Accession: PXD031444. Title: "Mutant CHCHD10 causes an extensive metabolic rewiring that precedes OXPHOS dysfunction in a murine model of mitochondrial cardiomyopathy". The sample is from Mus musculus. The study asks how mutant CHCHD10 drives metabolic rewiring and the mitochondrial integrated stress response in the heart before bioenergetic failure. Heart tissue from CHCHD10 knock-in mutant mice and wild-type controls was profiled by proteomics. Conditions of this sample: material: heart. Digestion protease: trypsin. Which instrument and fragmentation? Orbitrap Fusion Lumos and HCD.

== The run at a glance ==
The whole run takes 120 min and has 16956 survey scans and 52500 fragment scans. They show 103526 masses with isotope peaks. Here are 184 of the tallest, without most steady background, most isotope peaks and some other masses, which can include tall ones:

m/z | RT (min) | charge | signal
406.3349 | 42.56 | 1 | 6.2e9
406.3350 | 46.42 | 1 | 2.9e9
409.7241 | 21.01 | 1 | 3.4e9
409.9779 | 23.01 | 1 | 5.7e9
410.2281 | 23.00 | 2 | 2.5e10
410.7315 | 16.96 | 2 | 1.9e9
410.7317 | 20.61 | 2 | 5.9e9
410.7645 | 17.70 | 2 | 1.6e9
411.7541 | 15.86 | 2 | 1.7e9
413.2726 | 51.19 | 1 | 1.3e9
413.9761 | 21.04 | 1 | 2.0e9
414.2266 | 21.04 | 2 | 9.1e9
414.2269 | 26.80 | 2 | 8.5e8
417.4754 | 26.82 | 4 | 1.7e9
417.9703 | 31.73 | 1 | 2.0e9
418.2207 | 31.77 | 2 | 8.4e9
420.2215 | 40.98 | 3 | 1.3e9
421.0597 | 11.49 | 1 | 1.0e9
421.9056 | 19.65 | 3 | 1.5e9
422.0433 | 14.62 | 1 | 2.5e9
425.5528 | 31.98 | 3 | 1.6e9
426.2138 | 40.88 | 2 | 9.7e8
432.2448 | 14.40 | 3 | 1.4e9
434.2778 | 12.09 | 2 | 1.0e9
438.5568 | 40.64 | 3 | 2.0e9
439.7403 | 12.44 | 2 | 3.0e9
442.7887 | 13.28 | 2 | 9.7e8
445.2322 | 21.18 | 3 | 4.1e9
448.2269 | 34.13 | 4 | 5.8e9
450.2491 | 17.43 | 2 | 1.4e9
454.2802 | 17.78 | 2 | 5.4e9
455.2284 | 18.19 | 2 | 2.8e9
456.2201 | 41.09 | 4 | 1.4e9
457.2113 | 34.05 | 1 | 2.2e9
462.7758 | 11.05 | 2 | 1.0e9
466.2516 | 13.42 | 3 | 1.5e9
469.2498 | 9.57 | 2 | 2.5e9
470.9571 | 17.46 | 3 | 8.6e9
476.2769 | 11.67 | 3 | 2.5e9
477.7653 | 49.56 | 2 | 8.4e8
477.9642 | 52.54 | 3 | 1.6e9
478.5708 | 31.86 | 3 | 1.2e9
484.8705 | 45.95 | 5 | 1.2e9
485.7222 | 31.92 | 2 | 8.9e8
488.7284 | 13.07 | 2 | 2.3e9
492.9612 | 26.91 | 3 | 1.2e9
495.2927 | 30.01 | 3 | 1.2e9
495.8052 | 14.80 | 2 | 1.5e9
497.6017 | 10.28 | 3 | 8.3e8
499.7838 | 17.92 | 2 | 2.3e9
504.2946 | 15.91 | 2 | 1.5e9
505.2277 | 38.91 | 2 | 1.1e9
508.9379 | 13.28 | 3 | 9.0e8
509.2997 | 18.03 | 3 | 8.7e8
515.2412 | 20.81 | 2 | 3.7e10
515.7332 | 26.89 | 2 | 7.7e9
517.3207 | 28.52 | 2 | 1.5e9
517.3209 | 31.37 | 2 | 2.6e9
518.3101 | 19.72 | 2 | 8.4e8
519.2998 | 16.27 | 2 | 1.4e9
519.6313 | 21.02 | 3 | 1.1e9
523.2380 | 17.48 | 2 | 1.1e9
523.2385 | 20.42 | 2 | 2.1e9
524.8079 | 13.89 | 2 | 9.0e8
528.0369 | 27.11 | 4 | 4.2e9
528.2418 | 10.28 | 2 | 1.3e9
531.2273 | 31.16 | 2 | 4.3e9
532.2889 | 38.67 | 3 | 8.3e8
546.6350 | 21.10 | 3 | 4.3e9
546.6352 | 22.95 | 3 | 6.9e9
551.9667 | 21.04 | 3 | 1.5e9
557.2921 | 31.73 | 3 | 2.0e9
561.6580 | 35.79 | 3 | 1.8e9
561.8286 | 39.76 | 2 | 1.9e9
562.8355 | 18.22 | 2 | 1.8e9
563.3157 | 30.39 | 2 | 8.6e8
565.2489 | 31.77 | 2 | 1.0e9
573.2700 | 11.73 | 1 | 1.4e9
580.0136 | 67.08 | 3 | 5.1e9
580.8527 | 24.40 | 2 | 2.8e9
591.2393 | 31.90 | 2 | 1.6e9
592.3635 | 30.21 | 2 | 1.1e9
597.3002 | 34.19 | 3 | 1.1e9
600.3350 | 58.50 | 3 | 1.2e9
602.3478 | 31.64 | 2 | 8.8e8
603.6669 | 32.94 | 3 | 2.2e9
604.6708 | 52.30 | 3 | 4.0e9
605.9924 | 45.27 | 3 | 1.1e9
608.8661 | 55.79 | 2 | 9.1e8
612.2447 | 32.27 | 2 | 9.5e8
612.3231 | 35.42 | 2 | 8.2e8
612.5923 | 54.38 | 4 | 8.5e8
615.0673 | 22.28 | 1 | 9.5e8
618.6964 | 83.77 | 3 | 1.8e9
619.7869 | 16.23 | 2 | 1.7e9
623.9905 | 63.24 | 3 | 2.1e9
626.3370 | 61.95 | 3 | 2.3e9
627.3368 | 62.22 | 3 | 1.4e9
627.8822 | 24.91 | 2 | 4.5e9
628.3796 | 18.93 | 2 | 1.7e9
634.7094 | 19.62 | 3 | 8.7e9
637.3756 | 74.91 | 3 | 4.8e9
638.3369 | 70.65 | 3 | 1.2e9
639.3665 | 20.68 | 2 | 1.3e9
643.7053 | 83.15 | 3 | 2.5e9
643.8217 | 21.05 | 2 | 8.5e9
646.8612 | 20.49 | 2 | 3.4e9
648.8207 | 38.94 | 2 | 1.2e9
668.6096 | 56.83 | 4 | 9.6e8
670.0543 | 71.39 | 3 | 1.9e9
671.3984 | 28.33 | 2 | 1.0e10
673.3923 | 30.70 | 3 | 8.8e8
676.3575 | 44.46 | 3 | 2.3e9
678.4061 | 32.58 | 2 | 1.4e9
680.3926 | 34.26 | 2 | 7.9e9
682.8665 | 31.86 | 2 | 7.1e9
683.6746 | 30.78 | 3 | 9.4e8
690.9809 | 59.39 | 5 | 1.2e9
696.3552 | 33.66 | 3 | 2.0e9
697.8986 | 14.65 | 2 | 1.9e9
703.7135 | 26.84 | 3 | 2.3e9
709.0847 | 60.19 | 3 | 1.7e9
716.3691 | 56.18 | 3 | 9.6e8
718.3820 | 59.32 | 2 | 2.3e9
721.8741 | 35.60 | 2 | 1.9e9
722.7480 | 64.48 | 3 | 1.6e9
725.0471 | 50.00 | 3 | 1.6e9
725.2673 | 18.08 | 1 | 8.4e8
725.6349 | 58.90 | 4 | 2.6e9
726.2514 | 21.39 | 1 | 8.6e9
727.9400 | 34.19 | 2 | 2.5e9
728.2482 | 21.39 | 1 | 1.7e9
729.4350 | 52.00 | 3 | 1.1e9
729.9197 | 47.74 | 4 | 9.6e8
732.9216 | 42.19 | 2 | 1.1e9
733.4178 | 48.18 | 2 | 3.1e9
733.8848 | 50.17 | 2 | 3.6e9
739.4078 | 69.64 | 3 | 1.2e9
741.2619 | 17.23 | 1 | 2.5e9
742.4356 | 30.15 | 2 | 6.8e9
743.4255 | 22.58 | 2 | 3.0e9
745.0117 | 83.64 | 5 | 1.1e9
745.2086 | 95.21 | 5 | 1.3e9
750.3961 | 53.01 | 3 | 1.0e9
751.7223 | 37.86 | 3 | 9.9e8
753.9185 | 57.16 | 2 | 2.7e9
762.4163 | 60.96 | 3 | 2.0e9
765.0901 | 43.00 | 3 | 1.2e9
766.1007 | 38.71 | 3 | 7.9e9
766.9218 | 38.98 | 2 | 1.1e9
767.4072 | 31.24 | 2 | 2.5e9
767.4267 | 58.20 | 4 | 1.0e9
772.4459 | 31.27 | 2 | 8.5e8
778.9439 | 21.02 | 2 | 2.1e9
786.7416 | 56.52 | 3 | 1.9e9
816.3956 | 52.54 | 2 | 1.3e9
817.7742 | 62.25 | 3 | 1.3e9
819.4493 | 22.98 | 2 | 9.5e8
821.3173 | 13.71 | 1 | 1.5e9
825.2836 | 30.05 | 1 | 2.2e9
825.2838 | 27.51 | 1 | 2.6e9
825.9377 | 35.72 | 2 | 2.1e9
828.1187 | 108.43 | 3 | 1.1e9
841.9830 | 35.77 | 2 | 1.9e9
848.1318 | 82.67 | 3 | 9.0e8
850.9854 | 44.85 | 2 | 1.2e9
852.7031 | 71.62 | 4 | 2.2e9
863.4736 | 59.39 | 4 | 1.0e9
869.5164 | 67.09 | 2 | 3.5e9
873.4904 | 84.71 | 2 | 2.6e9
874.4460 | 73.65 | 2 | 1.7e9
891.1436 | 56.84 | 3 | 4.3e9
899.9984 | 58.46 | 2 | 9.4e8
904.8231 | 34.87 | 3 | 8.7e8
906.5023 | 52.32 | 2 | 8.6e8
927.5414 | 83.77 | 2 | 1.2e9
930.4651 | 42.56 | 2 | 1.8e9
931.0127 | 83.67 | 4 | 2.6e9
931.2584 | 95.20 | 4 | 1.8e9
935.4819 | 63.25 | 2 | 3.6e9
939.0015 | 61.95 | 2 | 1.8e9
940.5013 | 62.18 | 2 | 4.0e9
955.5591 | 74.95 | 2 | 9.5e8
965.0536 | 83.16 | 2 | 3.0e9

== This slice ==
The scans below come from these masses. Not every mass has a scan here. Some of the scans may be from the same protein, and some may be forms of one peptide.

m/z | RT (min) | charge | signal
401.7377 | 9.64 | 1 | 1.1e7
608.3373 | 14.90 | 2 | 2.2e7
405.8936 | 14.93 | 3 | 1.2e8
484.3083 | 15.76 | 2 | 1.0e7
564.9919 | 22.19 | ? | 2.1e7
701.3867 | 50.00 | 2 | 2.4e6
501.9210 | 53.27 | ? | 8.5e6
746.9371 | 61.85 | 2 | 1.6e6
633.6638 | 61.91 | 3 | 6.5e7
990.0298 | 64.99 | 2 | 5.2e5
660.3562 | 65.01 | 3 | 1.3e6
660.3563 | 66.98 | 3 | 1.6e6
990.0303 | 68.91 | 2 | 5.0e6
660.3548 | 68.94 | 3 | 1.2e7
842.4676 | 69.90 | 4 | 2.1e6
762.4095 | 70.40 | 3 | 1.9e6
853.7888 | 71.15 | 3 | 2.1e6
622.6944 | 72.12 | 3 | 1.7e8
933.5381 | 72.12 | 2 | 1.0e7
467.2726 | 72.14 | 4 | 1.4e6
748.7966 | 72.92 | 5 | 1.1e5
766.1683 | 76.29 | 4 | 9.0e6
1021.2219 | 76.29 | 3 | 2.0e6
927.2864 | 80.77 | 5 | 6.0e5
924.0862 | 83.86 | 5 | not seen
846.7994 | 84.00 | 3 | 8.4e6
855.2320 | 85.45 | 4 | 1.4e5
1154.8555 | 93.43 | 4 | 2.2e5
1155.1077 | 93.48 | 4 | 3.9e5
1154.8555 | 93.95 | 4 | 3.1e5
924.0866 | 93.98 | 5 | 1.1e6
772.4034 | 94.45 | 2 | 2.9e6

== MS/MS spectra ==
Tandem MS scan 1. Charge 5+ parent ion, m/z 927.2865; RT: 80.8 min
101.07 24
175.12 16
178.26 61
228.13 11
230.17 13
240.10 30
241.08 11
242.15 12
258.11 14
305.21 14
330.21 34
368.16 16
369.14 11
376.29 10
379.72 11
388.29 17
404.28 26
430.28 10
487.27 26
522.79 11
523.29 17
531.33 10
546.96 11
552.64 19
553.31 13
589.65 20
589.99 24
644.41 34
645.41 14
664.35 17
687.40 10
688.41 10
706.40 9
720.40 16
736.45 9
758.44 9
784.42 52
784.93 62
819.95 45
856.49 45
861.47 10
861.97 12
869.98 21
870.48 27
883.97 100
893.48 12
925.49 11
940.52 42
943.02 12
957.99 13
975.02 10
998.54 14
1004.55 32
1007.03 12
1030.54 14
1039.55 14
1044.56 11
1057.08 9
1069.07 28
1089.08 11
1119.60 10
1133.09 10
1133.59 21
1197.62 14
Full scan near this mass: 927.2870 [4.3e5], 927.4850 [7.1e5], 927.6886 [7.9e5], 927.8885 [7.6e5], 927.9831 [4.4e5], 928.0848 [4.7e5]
Rank 1: (+304.21)-VHEEEIRELQAQLQEQQVQVEM(+15.99)DM(+15.99)SK(+304.21)PDLTAALR
Confidence: very likely
Alternatives: n/a
Source protein: Desmin (Des, P31001)
Marked peaks: 175.12 is y1 +R | 430.28 is y4 +AAL | 531.33 is y5 +T | 644.41 is y6 +L | 856.49 is y8 +PD | 688.41 is y10(2+) +SK(+304.21) | 1007.03 is y15(2+) | 404.28 is b1 +(+304.21)-V | 720.40 is b9(2+) | 784.42 is b10(2+) +Q | 523.29 is b10(3+) | 819.95 is b11(2+) +A | 546.96 is b11(3+) | 883.97 is b12(2+) +Q | 589.65 is b12(3+) | 940.52 is b13(2+) +L | 1004.55 is b14(2+) +Q | 1069.07 is b15(2+) +E | 1133.09 is b16(2+) +Q | 975.02 is y15-64(2+) | 376.29 is a1 | 228.13 is internal-QV | 240.10 is internal-QE-18 | 242.15 is internal-LQ | 258.11 is internal-QE | 101.07 is Imm-Q | 305.21 is cleaved tag | 589.99 is b12(3+) isotope | 784.93 is b10(2+) isotope | 1133.59 is b16(2+) isotope

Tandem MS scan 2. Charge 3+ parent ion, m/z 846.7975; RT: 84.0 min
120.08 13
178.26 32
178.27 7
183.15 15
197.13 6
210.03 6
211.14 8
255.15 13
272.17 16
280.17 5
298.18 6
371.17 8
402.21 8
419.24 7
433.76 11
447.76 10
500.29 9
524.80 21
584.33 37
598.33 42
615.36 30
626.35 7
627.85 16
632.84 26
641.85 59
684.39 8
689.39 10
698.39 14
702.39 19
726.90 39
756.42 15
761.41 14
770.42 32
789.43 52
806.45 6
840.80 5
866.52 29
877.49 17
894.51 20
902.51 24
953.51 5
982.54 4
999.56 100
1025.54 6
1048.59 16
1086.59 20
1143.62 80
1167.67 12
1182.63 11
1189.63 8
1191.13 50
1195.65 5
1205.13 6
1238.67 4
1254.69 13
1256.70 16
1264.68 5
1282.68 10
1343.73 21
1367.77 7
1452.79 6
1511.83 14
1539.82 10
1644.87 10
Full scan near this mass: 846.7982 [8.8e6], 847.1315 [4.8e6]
Rank 1: (+304.21)-RTFGGAPGFSLGSPLSSPVFPR
Confidence: near certain
Alternatives: n/a
Source protein: Desmin (Des, P31001)
Marked peaks: 272.17 is y2 +PR | 419.24 is y3 +F | 615.36 is y5 +PV | 702.39 is y6 +S | 789.43 is y7 +S | 902.51 is y8 +L | 999.56 is y9 +P | 500.29 is y9(2+) | 1086.59 is y10 +S | 1143.62 is y11 +G | 1256.70 is y12 +L | 1343.73 is y13 +S | 1644.87 is y16 +PGF | 894.51 is b6 | 447.76 is b6(2+) | 1048.59 is b8 +PG | 524.80 is b8(2+) | 1195.65 is b9 +F | 598.33 is b9(2+) | 1282.68 is b10 +S | 641.85 is b10(2+) | 698.39 is b11(2+) +L | 1452.79 is b12 +G | 726.90 is b12(2+) | 1539.82 is b13 +S | 770.42 is b13(2+) | 255.15 is y2-17 | 402.21 is y3-17 | 982.54 is y9-17 | 806.45 is b5-17 | 877.49 is b6-17 | 1264.68 is b10-18 | 632.84 is b10-18(2+) | 689.39 is b11-18(2+) | 761.41 is b13-18(2+) | 953.51 is b17-18(2+) | 866.52 is a6 | 1167.67 is a9 | 1254.69 is a10 | 1511.83 is a13 | 840.80 is p-18(3+) | 183.15 is internal-PL-28 | 197.13 is internal-PV | 211.14 is internal-PL | 280.17 is internal-SPL-18 | 298.18 is internal-SPL | 120.08 is Imm-F

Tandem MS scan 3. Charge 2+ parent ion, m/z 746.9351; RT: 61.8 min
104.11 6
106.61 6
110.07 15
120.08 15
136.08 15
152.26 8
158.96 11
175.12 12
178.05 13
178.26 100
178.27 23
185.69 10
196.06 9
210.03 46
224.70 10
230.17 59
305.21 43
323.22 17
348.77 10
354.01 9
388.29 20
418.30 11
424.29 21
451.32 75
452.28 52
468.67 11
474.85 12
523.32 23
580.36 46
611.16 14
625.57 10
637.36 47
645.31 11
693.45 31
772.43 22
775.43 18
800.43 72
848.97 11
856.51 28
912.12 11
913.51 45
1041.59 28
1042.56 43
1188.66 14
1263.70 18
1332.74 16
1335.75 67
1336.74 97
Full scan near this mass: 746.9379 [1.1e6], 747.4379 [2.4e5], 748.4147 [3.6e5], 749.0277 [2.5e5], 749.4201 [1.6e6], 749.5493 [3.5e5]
Rank 1: (+304.21)-FANYIEK(+304.21)
Confidence: near certain
Alternatives: n/a
Source protein: Desmin (Des, P31001)
Marked peaks: 451.32 is y1 +K(+304.21) | 580.36 is y2 +E | 693.45 is y3 +I | 856.51 is y4 +Y | 1041.59 is y6 +AN | 452.28 is b1 +(+304.21)-F | 523.32 is b2 +A | 637.36 is b3 +N | 800.43 is b4 +Y | 913.51 is b5 +I | 1042.56 is b6 +E | 424.29 is a1 | 772.43 is a4 | 120.08 is Imm-F | 136.08 is Imm-Y | 305.21 is cleaved tag

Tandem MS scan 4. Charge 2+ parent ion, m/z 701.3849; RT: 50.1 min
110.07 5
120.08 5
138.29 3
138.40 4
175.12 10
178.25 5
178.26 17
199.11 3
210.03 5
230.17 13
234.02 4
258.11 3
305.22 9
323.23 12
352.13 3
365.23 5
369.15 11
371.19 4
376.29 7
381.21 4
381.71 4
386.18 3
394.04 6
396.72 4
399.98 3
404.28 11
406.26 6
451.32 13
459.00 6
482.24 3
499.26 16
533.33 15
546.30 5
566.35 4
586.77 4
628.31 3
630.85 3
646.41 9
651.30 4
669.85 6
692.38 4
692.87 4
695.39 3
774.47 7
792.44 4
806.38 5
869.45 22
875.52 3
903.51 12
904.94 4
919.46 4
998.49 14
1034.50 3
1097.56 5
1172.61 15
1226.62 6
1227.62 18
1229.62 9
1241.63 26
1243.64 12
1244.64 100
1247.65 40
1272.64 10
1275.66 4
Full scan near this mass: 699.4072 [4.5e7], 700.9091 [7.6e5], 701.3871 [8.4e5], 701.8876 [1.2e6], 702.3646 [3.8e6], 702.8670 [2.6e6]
Rank 1: (+304.21)-VELQELND(-18.01)R
Confidence: very likely
Alternatives: n/a
Source protein: Desmin (Des, P31001) (or a close relative)
Marked peaks: 175.12 is y1 +R | 386.18 is y3 +ND(-18.01) | 499.26 is y4 +L | 628.31 is y5 +E | 869.45 is y7 +LQ | 998.49 is y8 +E | 404.28 is b1 +(+304.21)-V | 533.33 is b2 +E | 646.41 is b3 +L | 774.47 is b4 +Q | 903.51 is b5 +E | 369.15 is y3-17 | 482.24 is y4-17 | 376.29 is a1 | 875.52 is a5 | 692.38 is p-18(2+) | 692.87 is p-17(2+) | 371.19 is internal-ELQ | 305.22 is cleaved tag

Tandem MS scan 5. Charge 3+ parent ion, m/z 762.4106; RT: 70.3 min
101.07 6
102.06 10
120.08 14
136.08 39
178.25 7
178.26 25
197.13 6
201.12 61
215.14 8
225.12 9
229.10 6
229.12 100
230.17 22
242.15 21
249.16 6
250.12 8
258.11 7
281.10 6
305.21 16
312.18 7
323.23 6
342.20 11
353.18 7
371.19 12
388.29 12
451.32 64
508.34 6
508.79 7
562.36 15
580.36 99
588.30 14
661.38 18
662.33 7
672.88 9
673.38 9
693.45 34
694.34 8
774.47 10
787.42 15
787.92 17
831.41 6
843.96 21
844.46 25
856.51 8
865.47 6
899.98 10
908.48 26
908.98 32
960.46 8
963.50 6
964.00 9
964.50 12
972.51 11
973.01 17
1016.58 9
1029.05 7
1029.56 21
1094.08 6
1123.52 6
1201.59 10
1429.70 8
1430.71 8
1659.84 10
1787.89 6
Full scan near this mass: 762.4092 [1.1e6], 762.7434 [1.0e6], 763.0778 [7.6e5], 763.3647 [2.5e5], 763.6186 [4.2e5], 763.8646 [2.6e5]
Relative to scan 3, the neutral mass is about 792.35 Da heavier. Recurring here: scan 3's y1, y2, y3 and y4. Shifted by that mass: that scan's b3 to 1429.70 (b12 here).
Rank 1: VELQELNDRFANYIEK(+304.21)
Confidence: near certain
Alternatives: n/a
Source protein: Desmin (Des, P31001)
Marked peaks: 451.32 is y1 +K(+304.21) | 580.36 is y2 +E | 693.45 is y3 +I | 856.51 is y4 +Y | 672.88 is y8(2+) | 787.42 is y10(2+) +ND | 843.96 is y11(2+) +L | 908.48 is y12(2+) +E | 972.51 is y13(2+) +Q | 1029.05 is y14(2+) +L | 229.12 is b2 +VE | 342.20 is b3 +L | 1429.70 is b12 | 562.36 is y2-18 | 963.50 is y13-18(2+) | 964.00 is y13-17(2+) | 201.12 is a2 | 242.15 is internal-LQ | 258.11 is internal-QE | 353.18 is internal-ELQ-18 | 371.19 is internal-ELQ | 101.07 is Imm-Q | 102.06 is Imm-E | 120.08 is Imm-F | 136.08 is Imm-Y | 305.21 is cleaved tag | 673.38 is y8(2+) isotope | 787.92 is y10(2+) isotope | 844.46 is y11(2+) isotope | 908.98 is y12(2+) isotope | 964.50 is y13-17(2+) isotope | 973.01 is y13(2+) isotope | 1430.71 is b12 isotope

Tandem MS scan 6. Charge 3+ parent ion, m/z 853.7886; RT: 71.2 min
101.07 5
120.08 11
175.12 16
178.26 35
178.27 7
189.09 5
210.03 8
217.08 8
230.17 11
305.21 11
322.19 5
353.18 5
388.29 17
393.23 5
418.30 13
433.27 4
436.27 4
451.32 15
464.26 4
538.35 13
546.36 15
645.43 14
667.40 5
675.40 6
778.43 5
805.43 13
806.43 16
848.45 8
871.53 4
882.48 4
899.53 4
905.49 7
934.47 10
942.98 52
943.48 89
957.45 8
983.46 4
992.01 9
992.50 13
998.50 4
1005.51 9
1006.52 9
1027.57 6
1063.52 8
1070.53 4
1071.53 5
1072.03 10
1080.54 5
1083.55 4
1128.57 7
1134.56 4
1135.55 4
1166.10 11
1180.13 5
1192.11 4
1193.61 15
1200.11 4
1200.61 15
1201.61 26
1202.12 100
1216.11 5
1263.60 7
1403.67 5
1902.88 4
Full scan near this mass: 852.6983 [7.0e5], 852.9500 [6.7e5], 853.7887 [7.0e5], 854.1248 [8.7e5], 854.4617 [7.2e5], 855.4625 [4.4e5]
Rank 1: (+304.21)-LQEE(-18.01)IQLREEAENNLAAFR
Confidence: very likely
Alternatives: n/a
Source protein: Desmin (Des, P31001)
Marked peaks: 175.12 is y1 +R | 322.19 is y2 +F | 393.23 is y3 +A | 464.26 is y4 +A | 805.43 is y7 +NNL | 934.47 is y8 +E | 1005.51 is y9 +A | 1134.56 is y10 +E | 1263.60 is y11 +E | 942.98 is y16(2+) | 1071.53 is y18(2+) +QE | 418.30 is b1 +(+304.21)-L | 546.36 is b2 +Q | 675.40 is b3 +E | 899.53 is b5 +E(-18.01)I | 1027.57 is b6 +Q | 992.01 is b14(2+) | 998.50 is y17-18(2+) | 882.48 is b5-17 | 871.53 is a5 | 353.18 is internal-E(-18.01)IQ | 101.07 is Imm-Q | 120.08 is Imm-F | 305.21 is cleaved tag | 943.48 is y16(2+) isotope | 992.50 is b14(2+) isotope | 1006.52 is y9 isotope | 1072.03 is y18(2+) isotope

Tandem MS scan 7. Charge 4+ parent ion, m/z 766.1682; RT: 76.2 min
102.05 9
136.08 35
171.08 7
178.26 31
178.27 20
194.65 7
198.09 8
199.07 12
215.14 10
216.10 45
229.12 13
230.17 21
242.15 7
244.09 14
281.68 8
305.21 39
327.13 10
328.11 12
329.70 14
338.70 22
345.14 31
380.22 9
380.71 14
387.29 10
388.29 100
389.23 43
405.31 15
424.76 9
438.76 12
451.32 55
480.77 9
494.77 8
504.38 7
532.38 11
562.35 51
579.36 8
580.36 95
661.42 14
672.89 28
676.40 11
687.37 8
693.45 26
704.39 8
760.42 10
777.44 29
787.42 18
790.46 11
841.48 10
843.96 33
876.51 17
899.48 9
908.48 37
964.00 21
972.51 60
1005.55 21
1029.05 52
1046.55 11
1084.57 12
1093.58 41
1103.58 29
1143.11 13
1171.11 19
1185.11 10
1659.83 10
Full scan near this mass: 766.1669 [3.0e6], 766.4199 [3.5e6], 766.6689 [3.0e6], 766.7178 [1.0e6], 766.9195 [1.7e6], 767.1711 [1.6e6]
Against scan 5, the neutral mass is about 776.43 Da heavier. Shared peaks include that scan's y2, y3, y8(2+), y10(2+), y11(2+), y12(2+), y13(2+) and y14(2+). Shifted by that mass: that scan's b2 to 1005.55 (b6 here).
Rank 1: TNEK(+304.21)VELQELNDRFANYIEK(+304.21)
Confidence: near certain
Alternatives: n/a
Source protein: Desmin (Des, P31001)
Marked peaks: 451.32 is y1 +K(+304.21) | 580.36 is y2 +E | 693.45 is y3 +I | 672.89 is y8(2+) | 787.42 is y10(2+) +ND | 843.96 is y11(2+) +L | 908.48 is y12(2+) +E | 972.51 is y13(2+) +Q | 1029.05 is y14(2+) +L | 1093.58 is y15(2+) +E | 1143.11 is y16(2+) +V | 216.10 is b2 +TN | 345.14 is b3 +E | 777.44 is b4 +K(+304.21) | 389.23 is b4(2+) | 876.51 is b5 +V | 438.76 is b5(2+) | 1005.55 is b6 +E | 1046.55 is b15(2+) | 1103.58 is b16(2+) +N | 1185.11 is b17(2+) +Y | 562.35 is y2-18 | 281.68 is y2-18(2+) | 899.48 is y12-18(2+) | 964.00 is y13-17(2+) | 1084.57 is y15-18(2+) | 198.09 is b2-18 | 199.07 is b2-17 | 327.13 is b3-18 | 328.11 is b3-17 | 760.42 is b4-17 | 380.22 is b4-18(2+) | 380.71 is b4-17(2+) | 494.77 is b6-17(2+) | 229.12 is internal-VE | 242.15 is internal-LQ | 244.09 is internal-NE | 504.38 is internal-K(+304.21)V-28 | 532.38 is internal-K(+304.21)V | 661.42 is internal-EK(+304.21)V | 676.40 is internal-NEK(+304.21) | 790.46 is internal-EK(+304.21)VE | 102.05 is Imm-E | 136.08 is Imm-Y | 305.21 is cleaved tag

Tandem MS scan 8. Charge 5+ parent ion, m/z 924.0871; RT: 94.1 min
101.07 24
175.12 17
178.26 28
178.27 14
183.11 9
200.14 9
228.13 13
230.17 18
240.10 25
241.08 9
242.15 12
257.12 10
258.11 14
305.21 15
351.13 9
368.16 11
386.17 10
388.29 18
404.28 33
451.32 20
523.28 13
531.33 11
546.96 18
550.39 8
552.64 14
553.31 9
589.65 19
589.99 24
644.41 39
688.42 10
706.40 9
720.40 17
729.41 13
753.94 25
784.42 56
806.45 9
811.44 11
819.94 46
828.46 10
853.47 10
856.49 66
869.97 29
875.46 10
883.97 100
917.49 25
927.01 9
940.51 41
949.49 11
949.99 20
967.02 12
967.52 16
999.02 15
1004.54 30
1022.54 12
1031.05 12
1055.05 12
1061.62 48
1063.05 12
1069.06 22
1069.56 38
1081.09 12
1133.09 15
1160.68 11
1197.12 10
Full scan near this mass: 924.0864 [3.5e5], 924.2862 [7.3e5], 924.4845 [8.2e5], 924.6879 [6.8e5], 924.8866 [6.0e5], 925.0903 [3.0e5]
Against scan 1, this peptide measures about 16.00 Da lighter. Recurring here: scan 1's b14(2+), b15(2+), b16(2+), y1, y5, y6, y8 and y10(2+). Shifted by that mass, divided by the ion's charge: scan 1's y15(2+) to 999.02.
Rank 1: (+304.21)-VHEEEIRELQAQLQEQQVQVEM(+15.99)DMSK(+304.21)PDLTAALR
Confidence: very likely
Alternatives: n/a
Source protein: Desmin (Des, P31001)
Marked peaks: 175.12 is y1 +R | 531.33 is y5 | 644.41 is y6 +L | 856.49 is y8 +PD | 688.42 is y10(2+) +SK(+304.21) | 753.94 is y11(2+) +M | 811.44 is y12(2+) +D | 949.49 is y14(2+) +EM(+15.99) | 999.02 is y15(2+) +V | 1063.05 is y16(2+) +Q | 404.28 is b1 +(+304.21)-V | 720.40 is b9(2+) | 784.42 is b10(2+) +Q | 523.28 is b10(3+) | 819.94 is b11(2+) +A | 546.96 is b11(3+) | 883.97 is b12(2+) +Q | 589.65 is b12(3+) | 940.51 is b13(2+) +L | 1004.54 is b14(2+) +Q | 1069.06 is b15(2+) +E | 1133.09 is b16(2+) +Q | 1197.12 is b17(2+) +Q | 917.49 is y14-64(2+) | 967.02 is y15-64(2+) | 1031.05 is y16-64(2+) | 875.46 is b12-17(2+) | 200.14 is internal-QV-28 | 228.13 is internal-QV | 240.10 is internal-QE-18 | 242.15 is internal-LQ | 257.12 is internal-QQ | 258.11 is internal-QE | 368.16 is internal-QEQ-18 | 386.17 is internal-QEQ | 101.07 is Imm-Q | 305.21 is cleaved tag | 589.99 is b12(3+) isotope | 967.52 is y15-64(2+) isotope | 1069.56 is b15(2+) isotope

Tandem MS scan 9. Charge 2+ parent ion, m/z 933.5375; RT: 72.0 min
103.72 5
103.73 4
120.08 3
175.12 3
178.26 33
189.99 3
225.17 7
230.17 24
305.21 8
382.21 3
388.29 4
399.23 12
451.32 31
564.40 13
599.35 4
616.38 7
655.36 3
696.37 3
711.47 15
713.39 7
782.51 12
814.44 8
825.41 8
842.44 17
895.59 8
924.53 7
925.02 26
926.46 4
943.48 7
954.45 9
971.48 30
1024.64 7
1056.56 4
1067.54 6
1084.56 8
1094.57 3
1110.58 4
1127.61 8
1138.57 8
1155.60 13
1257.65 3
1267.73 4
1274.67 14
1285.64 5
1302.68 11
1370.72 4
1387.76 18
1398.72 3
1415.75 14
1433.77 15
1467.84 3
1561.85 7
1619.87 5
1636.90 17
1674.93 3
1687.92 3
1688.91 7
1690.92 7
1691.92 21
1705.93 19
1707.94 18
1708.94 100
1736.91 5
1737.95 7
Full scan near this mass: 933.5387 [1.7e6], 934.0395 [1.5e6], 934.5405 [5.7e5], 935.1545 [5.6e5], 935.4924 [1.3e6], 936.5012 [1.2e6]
Rank 1: RIESLNEEIAFLK(+304.21)
Confidence: near certain
Alternatives: n/a
Source protein: Desmin (Des, P31001)
Marked peaks: 451.32 is y1 +K(+304.21) | 564.40 is y2 +L | 711.47 is y3 +F | 782.51 is y4 +A | 895.59 is y5 +I | 1024.64 is y6 +E | 1267.73 is y8 +NE | 1467.84 is y10 +SL | 399.23 is b3 +RIE | 599.35 is b5 +SL | 713.39 is b6 +N | 842.44 is b7 +E | 971.48 is b8 +E | 1084.56 is b9 +I | 1155.60 is b10 +A | 1302.68 is b11 +F | 1415.75 is b12 +L | 382.21 is b3-17 | 696.37 is b6-17 | 825.41 is b7-17 | 954.45 is b8-17 | 1067.54 is b9-17 | 1138.57 is b10-17 | 1285.64 is b11-17 | 1398.72 is b12-17 | 814.44 is a7 | 943.48 is a8 | 1056.56 is a9 | 1127.61 is a10 | 1274.67 is a11 | 1387.76 is a12 | 924.53 is p-18(2+) | 925.02 is p-17(2+) | 120.08 is Imm-F | 305.21 is cleaved tag

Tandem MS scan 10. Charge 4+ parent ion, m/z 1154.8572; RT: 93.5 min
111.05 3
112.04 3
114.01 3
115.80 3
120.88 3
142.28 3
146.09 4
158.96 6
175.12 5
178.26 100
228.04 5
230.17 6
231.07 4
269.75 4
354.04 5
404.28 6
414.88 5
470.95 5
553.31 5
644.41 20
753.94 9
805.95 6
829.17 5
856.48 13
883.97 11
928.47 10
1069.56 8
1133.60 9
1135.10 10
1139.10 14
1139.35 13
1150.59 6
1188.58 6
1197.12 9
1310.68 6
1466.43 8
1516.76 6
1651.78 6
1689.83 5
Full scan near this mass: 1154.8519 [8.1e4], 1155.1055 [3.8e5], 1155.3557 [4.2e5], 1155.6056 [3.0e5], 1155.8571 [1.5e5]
Same neutral mass as scan 8, at another charge. Recurring here: scan 8's b1, b12(2+), b17(2+), y1, y6, y8 and y11(2+).
Rank 1: (+304.21)-VHEEEIRELQAQLQEQQVQVEM(+15.99)DMSK(+304.21)PDLTAALR
Confidence: likely
Alternatives: (+304.21)-VHEEEIRELQAQLQEQQVQVEMDM(+15.99)SK(+304.21)PDLTAALR - long shot
The fragments leave the site open.
Source protein: Desmin (Des, P31001)
Marked peaks for the leading candidate: 175.12 is y1 +R | 644.41 is y6 | 856.48 is y8 +PD | 753.94 is y11(2+) +MSK(+304.21) | 404.28 is b1 +(+304.21)-V | 928.47 is b5 | 883.97 is b12(2+) | 1197.12 is b17(2+) | 1310.68 is b19(2+) +VQ | 1516.76 is y24-17(2+) | 1150.59 is p-17(4+)

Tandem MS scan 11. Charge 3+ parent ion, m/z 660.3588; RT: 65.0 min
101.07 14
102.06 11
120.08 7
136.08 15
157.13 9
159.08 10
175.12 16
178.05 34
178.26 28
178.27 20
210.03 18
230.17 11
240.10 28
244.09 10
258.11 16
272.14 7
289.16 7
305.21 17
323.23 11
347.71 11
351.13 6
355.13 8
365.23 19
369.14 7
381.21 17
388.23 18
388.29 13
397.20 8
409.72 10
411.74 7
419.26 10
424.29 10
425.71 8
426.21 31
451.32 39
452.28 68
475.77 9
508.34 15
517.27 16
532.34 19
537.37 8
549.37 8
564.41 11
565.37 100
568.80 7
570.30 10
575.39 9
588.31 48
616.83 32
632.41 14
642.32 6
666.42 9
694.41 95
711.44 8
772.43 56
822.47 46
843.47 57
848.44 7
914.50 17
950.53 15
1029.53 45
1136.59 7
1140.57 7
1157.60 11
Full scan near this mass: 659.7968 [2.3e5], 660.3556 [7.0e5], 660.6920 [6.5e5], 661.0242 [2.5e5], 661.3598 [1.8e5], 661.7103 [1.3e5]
Rank 1: (+304.21)-FLEQQN(+0.98)AALAAEVNR
Confidence: near certain
Alternatives: n/a
Source protein: Desmin (Des, P31001)
Marked peaks: 175.12 is y1 +R | 289.16 is y2 +N | 388.23 is y3 +V | 517.27 is y4 +E | 588.31 is y5 +A | 772.43 is y7 +LA | 843.47 is y8 +A | 914.50 is y9 +A | 1029.53 is y10 +N(+0.98) | 1157.60 is y11 +Q | 452.28 is b1 +(+304.21)-F | 565.37 is b2 +L | 694.41 is b3 +E | 822.47 is b4 +Q | 950.53 is b5 +Q | 1136.59 is b7 +N(+0.98)A | 272.14 is y2-17 | 570.30 is y5-18 | 642.32 is y6-17 | 1140.57 is y11-17 | 424.29 is a1 | 537.37 is a2 | 666.42 is a3 | 240.10 is internal-EQ-18 | 244.09 is internal-QN(+0.98) | 258.11 is internal-EQ | 101.07 is Imm-Q | 102.06 is Imm-E | 120.08 is Imm-F | 305.21 is cleaved tag

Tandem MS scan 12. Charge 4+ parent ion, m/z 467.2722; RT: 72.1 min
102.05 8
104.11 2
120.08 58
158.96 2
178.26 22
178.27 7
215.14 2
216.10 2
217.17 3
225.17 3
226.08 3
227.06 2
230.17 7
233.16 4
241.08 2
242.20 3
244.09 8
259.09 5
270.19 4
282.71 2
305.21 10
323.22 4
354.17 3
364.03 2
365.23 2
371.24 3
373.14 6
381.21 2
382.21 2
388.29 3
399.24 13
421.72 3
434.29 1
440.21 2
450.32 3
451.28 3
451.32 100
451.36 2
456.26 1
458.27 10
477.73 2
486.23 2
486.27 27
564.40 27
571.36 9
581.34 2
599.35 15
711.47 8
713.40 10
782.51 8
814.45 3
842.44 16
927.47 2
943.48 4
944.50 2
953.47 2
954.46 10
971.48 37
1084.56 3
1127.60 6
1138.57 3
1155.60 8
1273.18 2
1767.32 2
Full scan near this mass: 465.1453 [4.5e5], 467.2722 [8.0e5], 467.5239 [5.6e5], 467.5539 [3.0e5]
Same neutral mass as scan 9, at another charge and at about the same time. Recurring here: scan 9's b7, b8, b9, b10, y1, y2, y3 and y4.
Rank 1: RIESLNEEIAFLK(+304.21)
Confidence: near certain
Alternatives: n/a
Source protein: Desmin (Des, P31001)
Marked peaks: 451.32 is y1 +K(+304.21) | 564.40 is y2 +L | 282.71 is y2(2+) | 711.47 is y3 +F | 782.51 is y4 +A | 270.19 is b2 +RI | 399.24 is b3 +E | 486.27 is b4 +S | 599.35 is b5 +L | 713.40 is b6 +N | 842.44 is b7 +E | 421.72 is b7(2+) | 971.48 is b8 +E | 1084.56 is b9 +I | 1155.60 is b10 +A | 434.29 is y1-17 | 382.21 is b3-17 | 581.34 is b5-18 | 953.47 is b8-18 | 954.46 is b8-17 | 477.73 is b8-17(2+) | 1138.57 is b10-17 | 242.20 is a2 | 371.24 is a3 | 458.27 is a4 | 571.36 is a5 | 814.45 is a7 | 943.48 is a8 | 1127.60 is a10 | 216.10 is internal-NE-28 | 226.08 is internal-NE-18 | 241.08 is internal-EE-18 | 244.09 is internal-NE | 259.09 is internal-EE | 373.14 is internal-NEE | 102.05 is Imm-E | 120.08 is Imm-F | 305.21 is cleaved tag

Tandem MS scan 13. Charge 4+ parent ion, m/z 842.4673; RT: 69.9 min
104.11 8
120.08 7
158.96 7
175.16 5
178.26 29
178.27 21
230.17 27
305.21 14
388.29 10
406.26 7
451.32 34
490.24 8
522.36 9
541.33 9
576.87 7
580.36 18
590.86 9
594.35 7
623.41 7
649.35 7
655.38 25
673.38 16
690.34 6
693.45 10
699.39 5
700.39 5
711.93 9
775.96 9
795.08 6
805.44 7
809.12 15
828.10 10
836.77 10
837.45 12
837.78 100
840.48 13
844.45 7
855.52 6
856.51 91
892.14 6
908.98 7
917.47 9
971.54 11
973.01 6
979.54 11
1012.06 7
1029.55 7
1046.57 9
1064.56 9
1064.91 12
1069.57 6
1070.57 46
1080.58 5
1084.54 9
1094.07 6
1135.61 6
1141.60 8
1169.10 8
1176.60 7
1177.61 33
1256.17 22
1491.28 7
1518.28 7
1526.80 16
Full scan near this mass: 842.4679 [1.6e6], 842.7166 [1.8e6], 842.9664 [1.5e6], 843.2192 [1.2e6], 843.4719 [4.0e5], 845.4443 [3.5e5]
Relative to scan 7, this peptide measures about 305.20 Da heavier. Recurring here: scan 7's y1, y2 and y3. Shifted by that mass, divided by the ion's charge: that scan's b16(2+) to 1256.17.
Rank 1: (+304.21)-TNEK(+304.21)VELQELNDRFAN(+0.98)YIEK(+304.21)
Confidence: near certain
Alternatives: n/a
Source protein: Desmin (Des, P31001)
Marked peaks: 451.32 is y1 +K(+304.21) | 580.36 is y2 +E | 693.45 is y3 +I | 856.51 is y4 +Y | 971.54 is y5 +N(+0.98) | 673.38 is y8(2+) +RFA | 844.45 is y11(2+) +LND | 908.98 is y12(2+) +E | 973.01 is y13(2+) +Q | 1029.55 is y14(2+) +L | 1094.07 is y15(2+) +E | 406.26 is b1 +(+304.21)-T | 649.35 is b3 +NE | 541.33 is b4(2+) +K(+304.21) | 590.86 is b5(2+) +V | 655.38 is b6(2+) +E | 711.93 is b7(2+) +L | 775.96 is b8(2+) +Q | 840.48 is b9(2+) +E | 1256.17 is b16(2+) | 837.78 is b16(3+) | 892.14 is b17(3+) +Y | 490.24 is internal-DRFA | 120.08 is Imm-F | 305.21 is cleaved tag

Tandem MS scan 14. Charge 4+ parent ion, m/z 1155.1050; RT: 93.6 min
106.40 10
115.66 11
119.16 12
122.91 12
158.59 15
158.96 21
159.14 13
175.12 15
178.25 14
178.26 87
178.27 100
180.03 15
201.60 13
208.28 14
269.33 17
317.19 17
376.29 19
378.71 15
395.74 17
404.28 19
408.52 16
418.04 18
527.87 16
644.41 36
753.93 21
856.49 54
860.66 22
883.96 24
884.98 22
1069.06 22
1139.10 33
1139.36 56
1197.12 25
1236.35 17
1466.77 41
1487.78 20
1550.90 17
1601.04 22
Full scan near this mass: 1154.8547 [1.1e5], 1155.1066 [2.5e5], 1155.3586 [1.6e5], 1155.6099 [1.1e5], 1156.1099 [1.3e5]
Rank 1: (+304.21)-VHEEEIRELQAQLQEQQVQVEM(+15.99)DMSK(+304.21)PDLTAALR isolated at M+1
Confidence: likely
Alternatives: (+304.21)-VHEEEIRELQAQLQEQQVQVEMDM(+15.99)SK(+304.21)PDLTAALR isolated at M+1 - long shot
The fragments leave the site open.
Source protein: Desmin (Des, P31001)
Marked peaks for the leading candidate: 175.12 is y1 +R | 644.41 is y6 | 856.49 is y8 +PD | 753.93 is y11(2+) +MSK(+304.21) | 884.98 is y13(2+) +M(+15.99)D | 404.28 is b1 +(+304.21)-V | 883.96 is b12(2+) | 1069.06 is b15(2+) +LQE | 1197.12 is b17(2+) +QQ | 376.29 is a1

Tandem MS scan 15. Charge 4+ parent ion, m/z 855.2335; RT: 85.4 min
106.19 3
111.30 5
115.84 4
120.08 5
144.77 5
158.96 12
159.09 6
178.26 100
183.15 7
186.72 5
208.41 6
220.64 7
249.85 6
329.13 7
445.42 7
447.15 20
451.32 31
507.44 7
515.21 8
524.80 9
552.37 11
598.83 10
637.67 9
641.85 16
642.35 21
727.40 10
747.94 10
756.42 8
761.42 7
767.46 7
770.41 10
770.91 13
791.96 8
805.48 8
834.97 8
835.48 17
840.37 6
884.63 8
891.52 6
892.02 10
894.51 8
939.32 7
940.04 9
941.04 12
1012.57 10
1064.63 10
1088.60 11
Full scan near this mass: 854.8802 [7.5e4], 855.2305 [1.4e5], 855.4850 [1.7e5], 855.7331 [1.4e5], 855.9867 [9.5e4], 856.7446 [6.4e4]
Rank 1: (+304.21)-RTFGGAPGFSLGSPLSSPVFPR(+14.02)AGFGTK(+304.21)
Confidence: long shot
Alternatives: n/a
Source protein: Desmin (Des, P31001), if the peptide is right
Marked peaks: 451.32 is y1 +K(+304.21) | 552.37 is y2 +T | 747.94 is y11(2+) | 834.97 is y13(2+) +SS | 891.52 is y14(2+) +L | 940.04 is y15(2+) +P | 894.51 is b6 | 524.80 is b8(2+) +PG | 641.85 is b10(2+) +FS | 770.41 is b13(2+) +LGS | 761.42 is b13-18(2+) | 120.08 is Imm-F | 642.35 is b10(2+) isotope | 770.91 is b13(2+) isotope | 892.02 is y14(2+) isotope

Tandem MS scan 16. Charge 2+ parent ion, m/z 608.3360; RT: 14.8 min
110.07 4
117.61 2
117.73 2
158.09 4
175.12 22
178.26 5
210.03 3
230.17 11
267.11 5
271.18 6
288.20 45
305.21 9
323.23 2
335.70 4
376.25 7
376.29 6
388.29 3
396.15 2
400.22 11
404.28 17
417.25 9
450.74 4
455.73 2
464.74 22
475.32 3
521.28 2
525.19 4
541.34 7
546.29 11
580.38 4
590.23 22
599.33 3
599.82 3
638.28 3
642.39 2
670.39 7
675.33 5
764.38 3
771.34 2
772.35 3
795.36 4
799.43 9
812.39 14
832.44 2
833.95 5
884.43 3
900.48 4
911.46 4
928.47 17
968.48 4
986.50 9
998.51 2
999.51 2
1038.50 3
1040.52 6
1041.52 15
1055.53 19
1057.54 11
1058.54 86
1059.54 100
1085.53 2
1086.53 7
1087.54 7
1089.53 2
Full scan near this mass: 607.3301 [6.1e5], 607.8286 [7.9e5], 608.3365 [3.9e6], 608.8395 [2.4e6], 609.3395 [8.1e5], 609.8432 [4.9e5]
Rank 1: (+304.21)-VHEEEIR
Confidence: near certain
Alternatives: n/a
Source protein: Desmin (Des, P31001)
Marked peaks: 175.12 is y1 +R | 288.20 is y2 +I | 417.25 is y3 +E | 546.29 is y4 +E | 675.33 is y5 +E | 812.39 is y6 +H | 404.28 is b1 +(+304.21)-V | 541.34 is b2 +H | 670.39 is b3 +E | 799.43 is b4 +E | 400.22 is b4(2+) | 928.47 is b5 +E | 464.74 is b5(2+) | 521.28 is b6(2+) +I | 158.09 is y1-17 | 271.18 is y2-17 | 795.36 is y6-17 | 455.73 is b5-18(2+) | 376.29 is a1 | 642.39 is a3 | 900.48 is a5 | 599.33 is p-18(2+) | 599.82 is p-17(2+) | 396.15 is internal-HEE | 525.19 is internal-HEEE | 110.07 is Imm-H | 305.21 is cleaved tag

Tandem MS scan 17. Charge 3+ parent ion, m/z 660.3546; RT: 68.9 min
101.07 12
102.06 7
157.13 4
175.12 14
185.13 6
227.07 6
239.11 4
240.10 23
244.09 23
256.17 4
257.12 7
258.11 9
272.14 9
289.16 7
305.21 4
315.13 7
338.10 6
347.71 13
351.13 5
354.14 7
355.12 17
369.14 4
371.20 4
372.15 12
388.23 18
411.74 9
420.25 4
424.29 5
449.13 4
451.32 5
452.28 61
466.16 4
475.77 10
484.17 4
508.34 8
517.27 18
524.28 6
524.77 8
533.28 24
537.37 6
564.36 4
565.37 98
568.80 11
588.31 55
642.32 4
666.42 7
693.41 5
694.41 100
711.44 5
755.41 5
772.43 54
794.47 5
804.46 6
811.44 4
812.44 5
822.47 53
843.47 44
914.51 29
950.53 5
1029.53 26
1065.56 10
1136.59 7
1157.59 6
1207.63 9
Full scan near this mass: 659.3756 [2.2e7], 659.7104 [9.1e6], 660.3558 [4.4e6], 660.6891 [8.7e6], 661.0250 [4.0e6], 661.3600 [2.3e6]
The same precursor as scan 11, but 4 min later. The peaks in common include scan 11's y3, y4, y5, y7, y8, y9, y10 and y11.
Rank 1: (+304.21)-FLEQQN(+0.98)AALAAEVNR
Confidence: near certain
Alternatives: n/a
Source protein: Desmin (Des, P31001)
Marked peaks: 175.12 is y1 +R | 289.16 is y2 +N | 388.23 is y3 +V | 517.27 is y4 +E | 588.31 is y5 +A | 772.43 is y7 +LA | 843.47 is y8 +A | 914.51 is y9 +A | 1029.53 is y10 +N(+0.98) | 1157.59 is y11 +Q | 452.28 is b1 +(+304.21)-F | 565.37 is b2 +L | 694.41 is b3 +E | 822.47 is b4 +Q | 950.53 is b5 +Q | 1065.56 is b6 +N(+0.98) | 1136.59 is b7 +A | 1207.63 is b8 +A | 272.14 is y2-17 | 642.32 is y6-17 | 755.41 is y7-17 | 804.46 is b4-18 | 424.29 is a1 | 537.37 is a2 | 666.42 is a3 | 794.47 is a4 | 157.13 is internal-AL-28 | 185.13 is internal-AL | 240.10 is internal-EQ-18 | 244.09 is internal-QN(+0.98) | 256.17 is internal-AAL | 257.12 is internal-QQ | 258.11 is internal-EQ | 315.13 is internal-QN(+0.98)A | 372.15 is internal-QQN(+0.98) | 101.07 is Imm-Q | 102.06 is Imm-E | 305.21 is cleaved tag

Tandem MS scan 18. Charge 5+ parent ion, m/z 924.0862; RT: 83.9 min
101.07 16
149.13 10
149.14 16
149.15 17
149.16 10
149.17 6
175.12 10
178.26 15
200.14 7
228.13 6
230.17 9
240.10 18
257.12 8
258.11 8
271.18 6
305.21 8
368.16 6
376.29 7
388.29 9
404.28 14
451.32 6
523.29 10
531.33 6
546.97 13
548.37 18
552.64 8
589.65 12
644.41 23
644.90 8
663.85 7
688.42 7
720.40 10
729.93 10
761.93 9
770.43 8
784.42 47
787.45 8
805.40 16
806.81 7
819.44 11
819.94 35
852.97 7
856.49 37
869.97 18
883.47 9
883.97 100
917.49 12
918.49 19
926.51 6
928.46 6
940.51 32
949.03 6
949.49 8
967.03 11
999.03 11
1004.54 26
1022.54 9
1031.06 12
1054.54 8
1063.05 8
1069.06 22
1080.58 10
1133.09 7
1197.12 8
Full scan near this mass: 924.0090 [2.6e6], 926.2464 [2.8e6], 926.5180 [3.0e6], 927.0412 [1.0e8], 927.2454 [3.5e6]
The same precursor as scan 8, but 10 min earlier. A modification may sit on another residue here, which would move the fragments between the two sites. Recurring here: that scan's y1, y5, y6, y8, y10(2+), y14(2+), y15(2+) and y16(2+).
Rank 1: (+304.21)-VHEEEIRELQAQLQEQQVQVEMDM(+15.99)SK(+304.21)PDLTAALR
Confidence: very likely
Alternatives: (+304.21)-VHEEEIRELQAQLQEQQVQVEM(+15.99)DMSK(+304.21)PDLTAALR - long shot
The fragments leave the site open.
Source protein: Desmin (Des, P31001)
Marked peaks for the leading candidate: 175.12 is y1 +R | 531.33 is y5 | 644.41 is y6 +L | 856.49 is y8 +PD | 644.90 is y9(2+) +K(+304.21) | 688.42 is y10(2+) +S | 761.93 is y11(2+) +M(+15.99) | 819.44 is y12(2+) +D | 949.49 is y14(2+) +EM | 999.03 is y15(2+) +V | 1063.05 is y16(2+) +Q | 404.28 is b1 +(+304.21)-V | 271.18 is b2(2+) +H | 928.46 is b5 +EEE | 663.85 is b8(2+) +IRE | 720.40 is b9(2+) +L | 784.42 is b10(2+) +Q | 523.29 is b10(3+) | 819.94 is b11(2+) +A | 546.97 is b11(3+) | 883.97 is b12(2+) +Q | 589.65 is b12(3+) | 940.51 is b13(2+) +L | 1004.54 is b14(2+) +Q | 1069.06 is b15(2+) +E | 1133.09 is b16(2+) +Q | 1197.12 is b17(2+) +Q | 729.93 is y11-64(2+) | 787.45 is y12-64(2+) | 917.49 is y14-64(2+) | 967.03 is y15-64(2+) | 1054.54 is y16-17(2+) | 376.29 is a1 | 200.14 is internal-QV-28 | 228.13 is internal-QV | 240.10 is internal-QE-18 | 257.12 is internal-QQ | 258.11 is internal-QE | 101.07 is Imm-Q | 305.21 is cleaved tag

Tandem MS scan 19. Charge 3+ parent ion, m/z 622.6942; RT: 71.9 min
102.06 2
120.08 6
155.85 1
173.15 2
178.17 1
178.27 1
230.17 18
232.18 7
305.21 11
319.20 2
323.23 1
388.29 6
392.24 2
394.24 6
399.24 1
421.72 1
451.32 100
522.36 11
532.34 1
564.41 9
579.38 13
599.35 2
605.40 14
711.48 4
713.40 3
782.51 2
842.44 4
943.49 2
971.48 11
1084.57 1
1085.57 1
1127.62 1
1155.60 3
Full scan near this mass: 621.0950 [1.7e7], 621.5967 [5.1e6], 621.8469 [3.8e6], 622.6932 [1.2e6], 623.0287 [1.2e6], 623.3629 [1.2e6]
The same neutral mass as scan 9, in a different charge state and at about the same time. The peaks in common include that scan's b7, b8, b9, b10, y1, y2, y3 and y4.
Rank 1: RIESLNEEIAFLK(+304.21)
Confidence: near certain
Alternatives: n/a
Source protein: Desmin (Des, P31001)
Marked peaks: 451.32 is y1 +K(+304.21) | 564.41 is y2 +L | 711.48 is y3 +F | 782.51 is y4 +A | 399.24 is b3 +RIE | 599.35 is b5 +SL | 713.40 is b6 +N | 842.44 is b7 +E | 421.72 is b7(2+) | 971.48 is b8 +E | 1084.57 is b9 +I | 1155.60 is b10 +A | 943.49 is a8 | 1127.62 is a10 | 102.06 is Imm-E | 120.08 is Imm-F | 305.21 is cleaved tag | 1085.57 is b9 isotope

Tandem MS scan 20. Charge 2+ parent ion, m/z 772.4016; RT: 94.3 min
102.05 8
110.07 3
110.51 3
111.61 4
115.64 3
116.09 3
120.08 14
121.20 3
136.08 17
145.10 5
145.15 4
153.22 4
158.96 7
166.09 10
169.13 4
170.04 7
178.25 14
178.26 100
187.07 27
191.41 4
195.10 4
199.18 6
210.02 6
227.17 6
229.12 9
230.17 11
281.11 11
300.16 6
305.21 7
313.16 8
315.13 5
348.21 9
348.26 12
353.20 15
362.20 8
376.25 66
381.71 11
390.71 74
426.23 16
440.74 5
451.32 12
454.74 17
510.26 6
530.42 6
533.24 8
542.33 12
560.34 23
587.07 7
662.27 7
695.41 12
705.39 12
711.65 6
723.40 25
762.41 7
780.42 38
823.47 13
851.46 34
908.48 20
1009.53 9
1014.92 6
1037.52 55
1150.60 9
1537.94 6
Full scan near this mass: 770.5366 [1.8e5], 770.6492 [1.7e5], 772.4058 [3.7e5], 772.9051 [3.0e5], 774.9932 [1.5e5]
Rank 1: (+304.21)-APSYGAGELLDF
Confidence: near certain
Alternatives: n/a
Source protein: Desmin (Des, P31001)
Marked peaks: 166.09 is y1 +F | 281.11 is y2 +D | 376.25 is b1 +(+304.21)-A | 560.34 is b3 +PS | 723.40 is b4 +Y | 780.42 is b5 +G | 851.46 is b6 +A | 908.48 is b7 +G | 1037.52 is b8 +E | 1150.60 is b9 +L | 542.33 is b3-18 | 705.39 is b4-18 | 762.41 is b5-18 | 348.26 is a1 | 695.41 is a4 | 823.47 is a6 | 1009.53 is a8 | 187.07 is internal-GE | 199.18 is internal-LL-28 | 227.17 is internal-LL | 229.12 is internal-LD | 300.16 is internal-GEL | 315.13 is internal-GAGE | 533.24 is internal-PSYGAG | 102.05 is Imm-E | 120.08 is Imm-F | 136.08 is Imm-Y | 305.21 is cleaved tag

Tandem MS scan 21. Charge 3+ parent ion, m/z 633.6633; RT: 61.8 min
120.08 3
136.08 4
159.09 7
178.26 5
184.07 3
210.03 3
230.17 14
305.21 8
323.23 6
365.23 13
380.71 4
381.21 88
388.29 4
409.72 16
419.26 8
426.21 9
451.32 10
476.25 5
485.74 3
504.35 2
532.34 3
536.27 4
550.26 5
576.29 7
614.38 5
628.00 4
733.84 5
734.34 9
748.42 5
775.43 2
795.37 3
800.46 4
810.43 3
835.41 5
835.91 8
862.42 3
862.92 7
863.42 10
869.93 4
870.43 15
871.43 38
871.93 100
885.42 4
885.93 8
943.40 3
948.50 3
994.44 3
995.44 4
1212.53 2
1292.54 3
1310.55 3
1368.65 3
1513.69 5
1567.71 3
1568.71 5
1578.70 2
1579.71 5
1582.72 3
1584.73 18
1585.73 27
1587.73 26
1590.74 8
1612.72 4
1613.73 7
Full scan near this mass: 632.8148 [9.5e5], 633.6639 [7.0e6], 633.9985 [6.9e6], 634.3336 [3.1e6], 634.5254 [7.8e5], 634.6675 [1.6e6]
Rank 1: (+304.21)-NISEAEEWYK(+304.21) with a sodium ion in place of a proton (+21.982 Da); the site is not settled
Confidence: toss-up
Alternatives: n/a
Source protein: Desmin (Des, P31001), if the peptide is right
Marked peaks: 451.32 is y1 +K(+304.21) | 614.38 is y2 +Y | 800.46 is y3 +W | 476.25 is y4(2+) +E(+21.98) | 576.29 is y6(2+) +AE | 419.26 is b1 +(+304.21)-N | 532.34 is b2 +I | 748.42 is b4 +SE | 948.50 is b6 +AE | 504.35 is a2 | 136.08 is Imm-Y | 159.09 is Imm-W | 305.21 is cleaved tag

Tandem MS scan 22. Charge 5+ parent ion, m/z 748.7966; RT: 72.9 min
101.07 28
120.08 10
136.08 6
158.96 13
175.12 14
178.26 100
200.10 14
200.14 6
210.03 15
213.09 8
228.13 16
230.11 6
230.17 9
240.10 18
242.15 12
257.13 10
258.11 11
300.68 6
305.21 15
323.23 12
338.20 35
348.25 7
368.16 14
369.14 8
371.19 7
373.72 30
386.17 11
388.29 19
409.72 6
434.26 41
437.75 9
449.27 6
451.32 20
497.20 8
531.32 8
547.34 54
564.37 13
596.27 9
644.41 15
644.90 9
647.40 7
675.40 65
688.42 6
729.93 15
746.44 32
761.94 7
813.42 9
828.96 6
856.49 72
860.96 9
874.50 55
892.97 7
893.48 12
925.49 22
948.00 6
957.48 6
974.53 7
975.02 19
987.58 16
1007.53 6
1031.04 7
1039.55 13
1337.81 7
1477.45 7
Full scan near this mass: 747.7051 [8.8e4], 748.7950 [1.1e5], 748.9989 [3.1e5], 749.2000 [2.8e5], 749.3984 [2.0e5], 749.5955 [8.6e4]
Relative to scan 18, this peptide measures about 876.45 Da lighter. The peaks in common include scan 18's y1, y5, y6, y8, y9(2+), y10(2+) and y11(2+).
Rank 1: (+304.21)-ELQAQLQEQQVQVEM(+15.99)DM(+15.99)SK(+304.21)PDLTAALR
Confidence: near certain
Alternatives: n/a
Source protein: Desmin (Des, P31001)
Marked peaks: 175.12 is y1 +R | 531.32 is y5 | 644.41 is y6 +L | 856.49 is y8 +PD | 644.90 is y9(2+) +K(+304.21) | 688.42 is y10(2+) +S | 761.94 is y11(2+) +M(+15.99) | 892.97 is y13(2+) +M(+15.99)D | 957.48 is y14(2+) +E | 434.26 is b1 +(+304.21)-E | 547.34 is b2 +L | 675.40 is b3 +Q | 746.44 is b4 +A | 874.50 is b5 +Q | 987.58 is b6 +L | 729.93 is y11-64(2+) | 860.96 is y13-64(2+) | 925.49 is y14-64(2+) | 647.40 is a3 | 368.16 is internal-QEQ-18 | 371.19 is internal-LQE | 386.17 is internal-QEQ | 101.07 is Imm-Q | 305.21 is cleaved tag | 893.48 is y13(2+) isotope

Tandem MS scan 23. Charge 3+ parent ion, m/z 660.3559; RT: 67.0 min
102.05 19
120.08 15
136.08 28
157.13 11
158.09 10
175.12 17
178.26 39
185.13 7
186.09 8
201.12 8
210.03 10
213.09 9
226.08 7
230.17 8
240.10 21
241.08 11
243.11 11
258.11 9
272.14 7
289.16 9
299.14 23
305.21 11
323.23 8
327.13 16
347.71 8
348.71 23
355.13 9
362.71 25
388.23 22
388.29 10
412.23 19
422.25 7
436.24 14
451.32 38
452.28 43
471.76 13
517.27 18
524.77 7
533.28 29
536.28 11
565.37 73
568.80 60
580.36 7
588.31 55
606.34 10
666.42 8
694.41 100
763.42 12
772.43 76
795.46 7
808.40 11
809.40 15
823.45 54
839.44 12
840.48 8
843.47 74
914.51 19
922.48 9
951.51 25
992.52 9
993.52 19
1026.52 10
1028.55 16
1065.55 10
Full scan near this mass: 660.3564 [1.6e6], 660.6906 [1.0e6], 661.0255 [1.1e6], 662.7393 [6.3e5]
The same precursor as scan 17, but 2 min earlier. A modification may sit on another residue here, which would move the fragments between the two sites. Shared peaks include scan 17's y1, y2, y3, y4, y5, y7, y8 and y9.
Rank 1: (+304.21)-FLEQ(+0.98)QNAALAAEVNR
Confidence: near certain
Alternatives: n/a
Source protein: Desmin (Des, P31001)
Marked peaks: 175.12 is y1 +R | 289.16 is y2 +N | 388.23 is y3 +V | 517.27 is y4 +E | 588.31 is y5 +A | 772.43 is y7 +LA | 843.47 is y8 +A | 914.51 is y9 +A | 1028.55 is y10 +N | 452.28 is b1 +(+304.21)-F | 565.37 is b2 +L | 694.41 is b3 +E | 823.45 is b4 +Q(+0.98) | 951.51 is b5 +Q | 1065.55 is b6 +N | 158.09 is y1-17 | 272.14 is y2-17 | 666.42 is a3 | 795.46 is a4 | 157.13 is internal-AL-28 | 185.13 is internal-AL | 186.09 is internal-NA | 243.11 is internal-QN | 258.11 is internal-Q(+0.98)Q | 102.05 is Imm-E | 120.08 is Imm-F | 305.21 is cleaved tag

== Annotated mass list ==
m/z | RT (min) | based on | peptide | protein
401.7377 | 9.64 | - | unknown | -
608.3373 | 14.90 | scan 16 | (+304.21)-VHEEEIR | Des
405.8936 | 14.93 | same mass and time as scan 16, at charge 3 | (+304.21)-VHEEEIR | Des
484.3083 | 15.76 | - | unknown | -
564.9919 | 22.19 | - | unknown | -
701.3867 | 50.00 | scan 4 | (+304.21)-VELQELND(-18.01)R | Des (or a close relative)
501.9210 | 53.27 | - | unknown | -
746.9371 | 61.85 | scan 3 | (+304.21)-FANYIEK(+304.21) | Des
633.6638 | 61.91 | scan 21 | (+304.21)-NISEAEEWYK(+304.21) with a sodium ion in place of a proton (+21.982 Da) (unlocalised) (only a guess) | Des, if the peptide is right
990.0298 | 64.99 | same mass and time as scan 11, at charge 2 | (+304.21)-FLEQQN(+0.98)AALAAEVNR | Des
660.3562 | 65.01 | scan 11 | (+304.21)-FLEQQN(+0.98)AALAAEVNR | Des
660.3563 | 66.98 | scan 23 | (+304.21)-FLEQ(+0.98)QNAALAAEVNR | Des
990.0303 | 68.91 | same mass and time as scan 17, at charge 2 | (+304.21)-FLEQQN(+0.98)AALAAEVNR | Des
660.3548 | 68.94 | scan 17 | (+304.21)-FLEQQN(+0.98)AALAAEVNR | Des
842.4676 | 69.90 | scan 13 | (+304.21)-TNEK(+304.21)VELQELNDRFAN(+0.98)YIEK(+304.21) | Des
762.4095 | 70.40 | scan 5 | VELQELNDRFANYIEK(+304.21) | Des
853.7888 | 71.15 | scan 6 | (+304.21)-LQEE(-18.01)IQLREEAENNLAAFR | Des
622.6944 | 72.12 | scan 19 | RIESLNEEIAFLK(+304.21) | Des
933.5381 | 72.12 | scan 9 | RIESLNEEIAFLK(+304.21) | Des
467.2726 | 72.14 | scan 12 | RIESLNEEIAFLK(+304.21) | Des
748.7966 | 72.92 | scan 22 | (+304.21)-ELQAQLQEQQVQVEM(+15.99)DM(+15.99)SK(+304.21)PDLTAALR | Des
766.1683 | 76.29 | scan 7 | TNEK(+304.21)VELQELNDRFANYIEK(+304.21) | Des
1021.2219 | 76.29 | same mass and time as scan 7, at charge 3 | TNEK(+304.21)VELQELNDRFANYIEK(+304.21) | Des
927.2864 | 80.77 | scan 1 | (+304.21)-VHEEEIRELQAQLQEQQVQVEM(+15.99)DM(+15.99)SK(+304.21)PDLTAALR | Des
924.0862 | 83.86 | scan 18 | (+304.21)-VHEEEIRELQAQLQEQQVQVEMDM(+15.99)SK(+304.21)PDLTAALR (site uncertain) | Des
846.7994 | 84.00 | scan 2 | (+304.21)-RTFGGAPGFSLGSPLSSPVFPR | Des
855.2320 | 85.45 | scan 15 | (+304.21)-RTFGGAPGFSLGSPLSSPVFPR(+14.02)AGFGTK(+304.21) (only a guess) | Des, if the peptide is right
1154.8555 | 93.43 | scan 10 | (+304.21)-VHEEEIRELQAQLQEQQVQVEM(+15.99)DMSK(+304.21)PDLTAALR (site uncertain) | Des
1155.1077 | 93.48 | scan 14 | (+304.21)-VHEEEIRELQAQLQEQQVQVEM(+15.99)DMSK(+304.21)PDLTAALR isolated at M+1 (site uncertain) | Des
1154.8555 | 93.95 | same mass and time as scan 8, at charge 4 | (+304.21)-VHEEEIRELQAQLQEQQVQVEM(+15.99)DMSK(+304.21)PDLTAALR | Des
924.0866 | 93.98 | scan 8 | (+304.21)-VHEEEIRELQAQLQEQQVQVEM(+15.99)DMSK(+304.21)PDLTAALR | Des
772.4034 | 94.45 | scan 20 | (+304.21)-APSYGAGELLDF | Des

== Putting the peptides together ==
- Scans 1, 2, 3, 4, 5, 6, 7, 8, 9, 10, 11, 12, 13, 14, 16, 17, 18, 19, 20, 22 and 23: 12 peptides of Desmin (Des, P31001). These scans cover residues 16-37, 79-90, 105-124, 127-141, 193-211, 227-239 and 241-274 of its 469 residues. 1 of the peptides could also come from a close relative. Scans 15 and 21 may belong here too.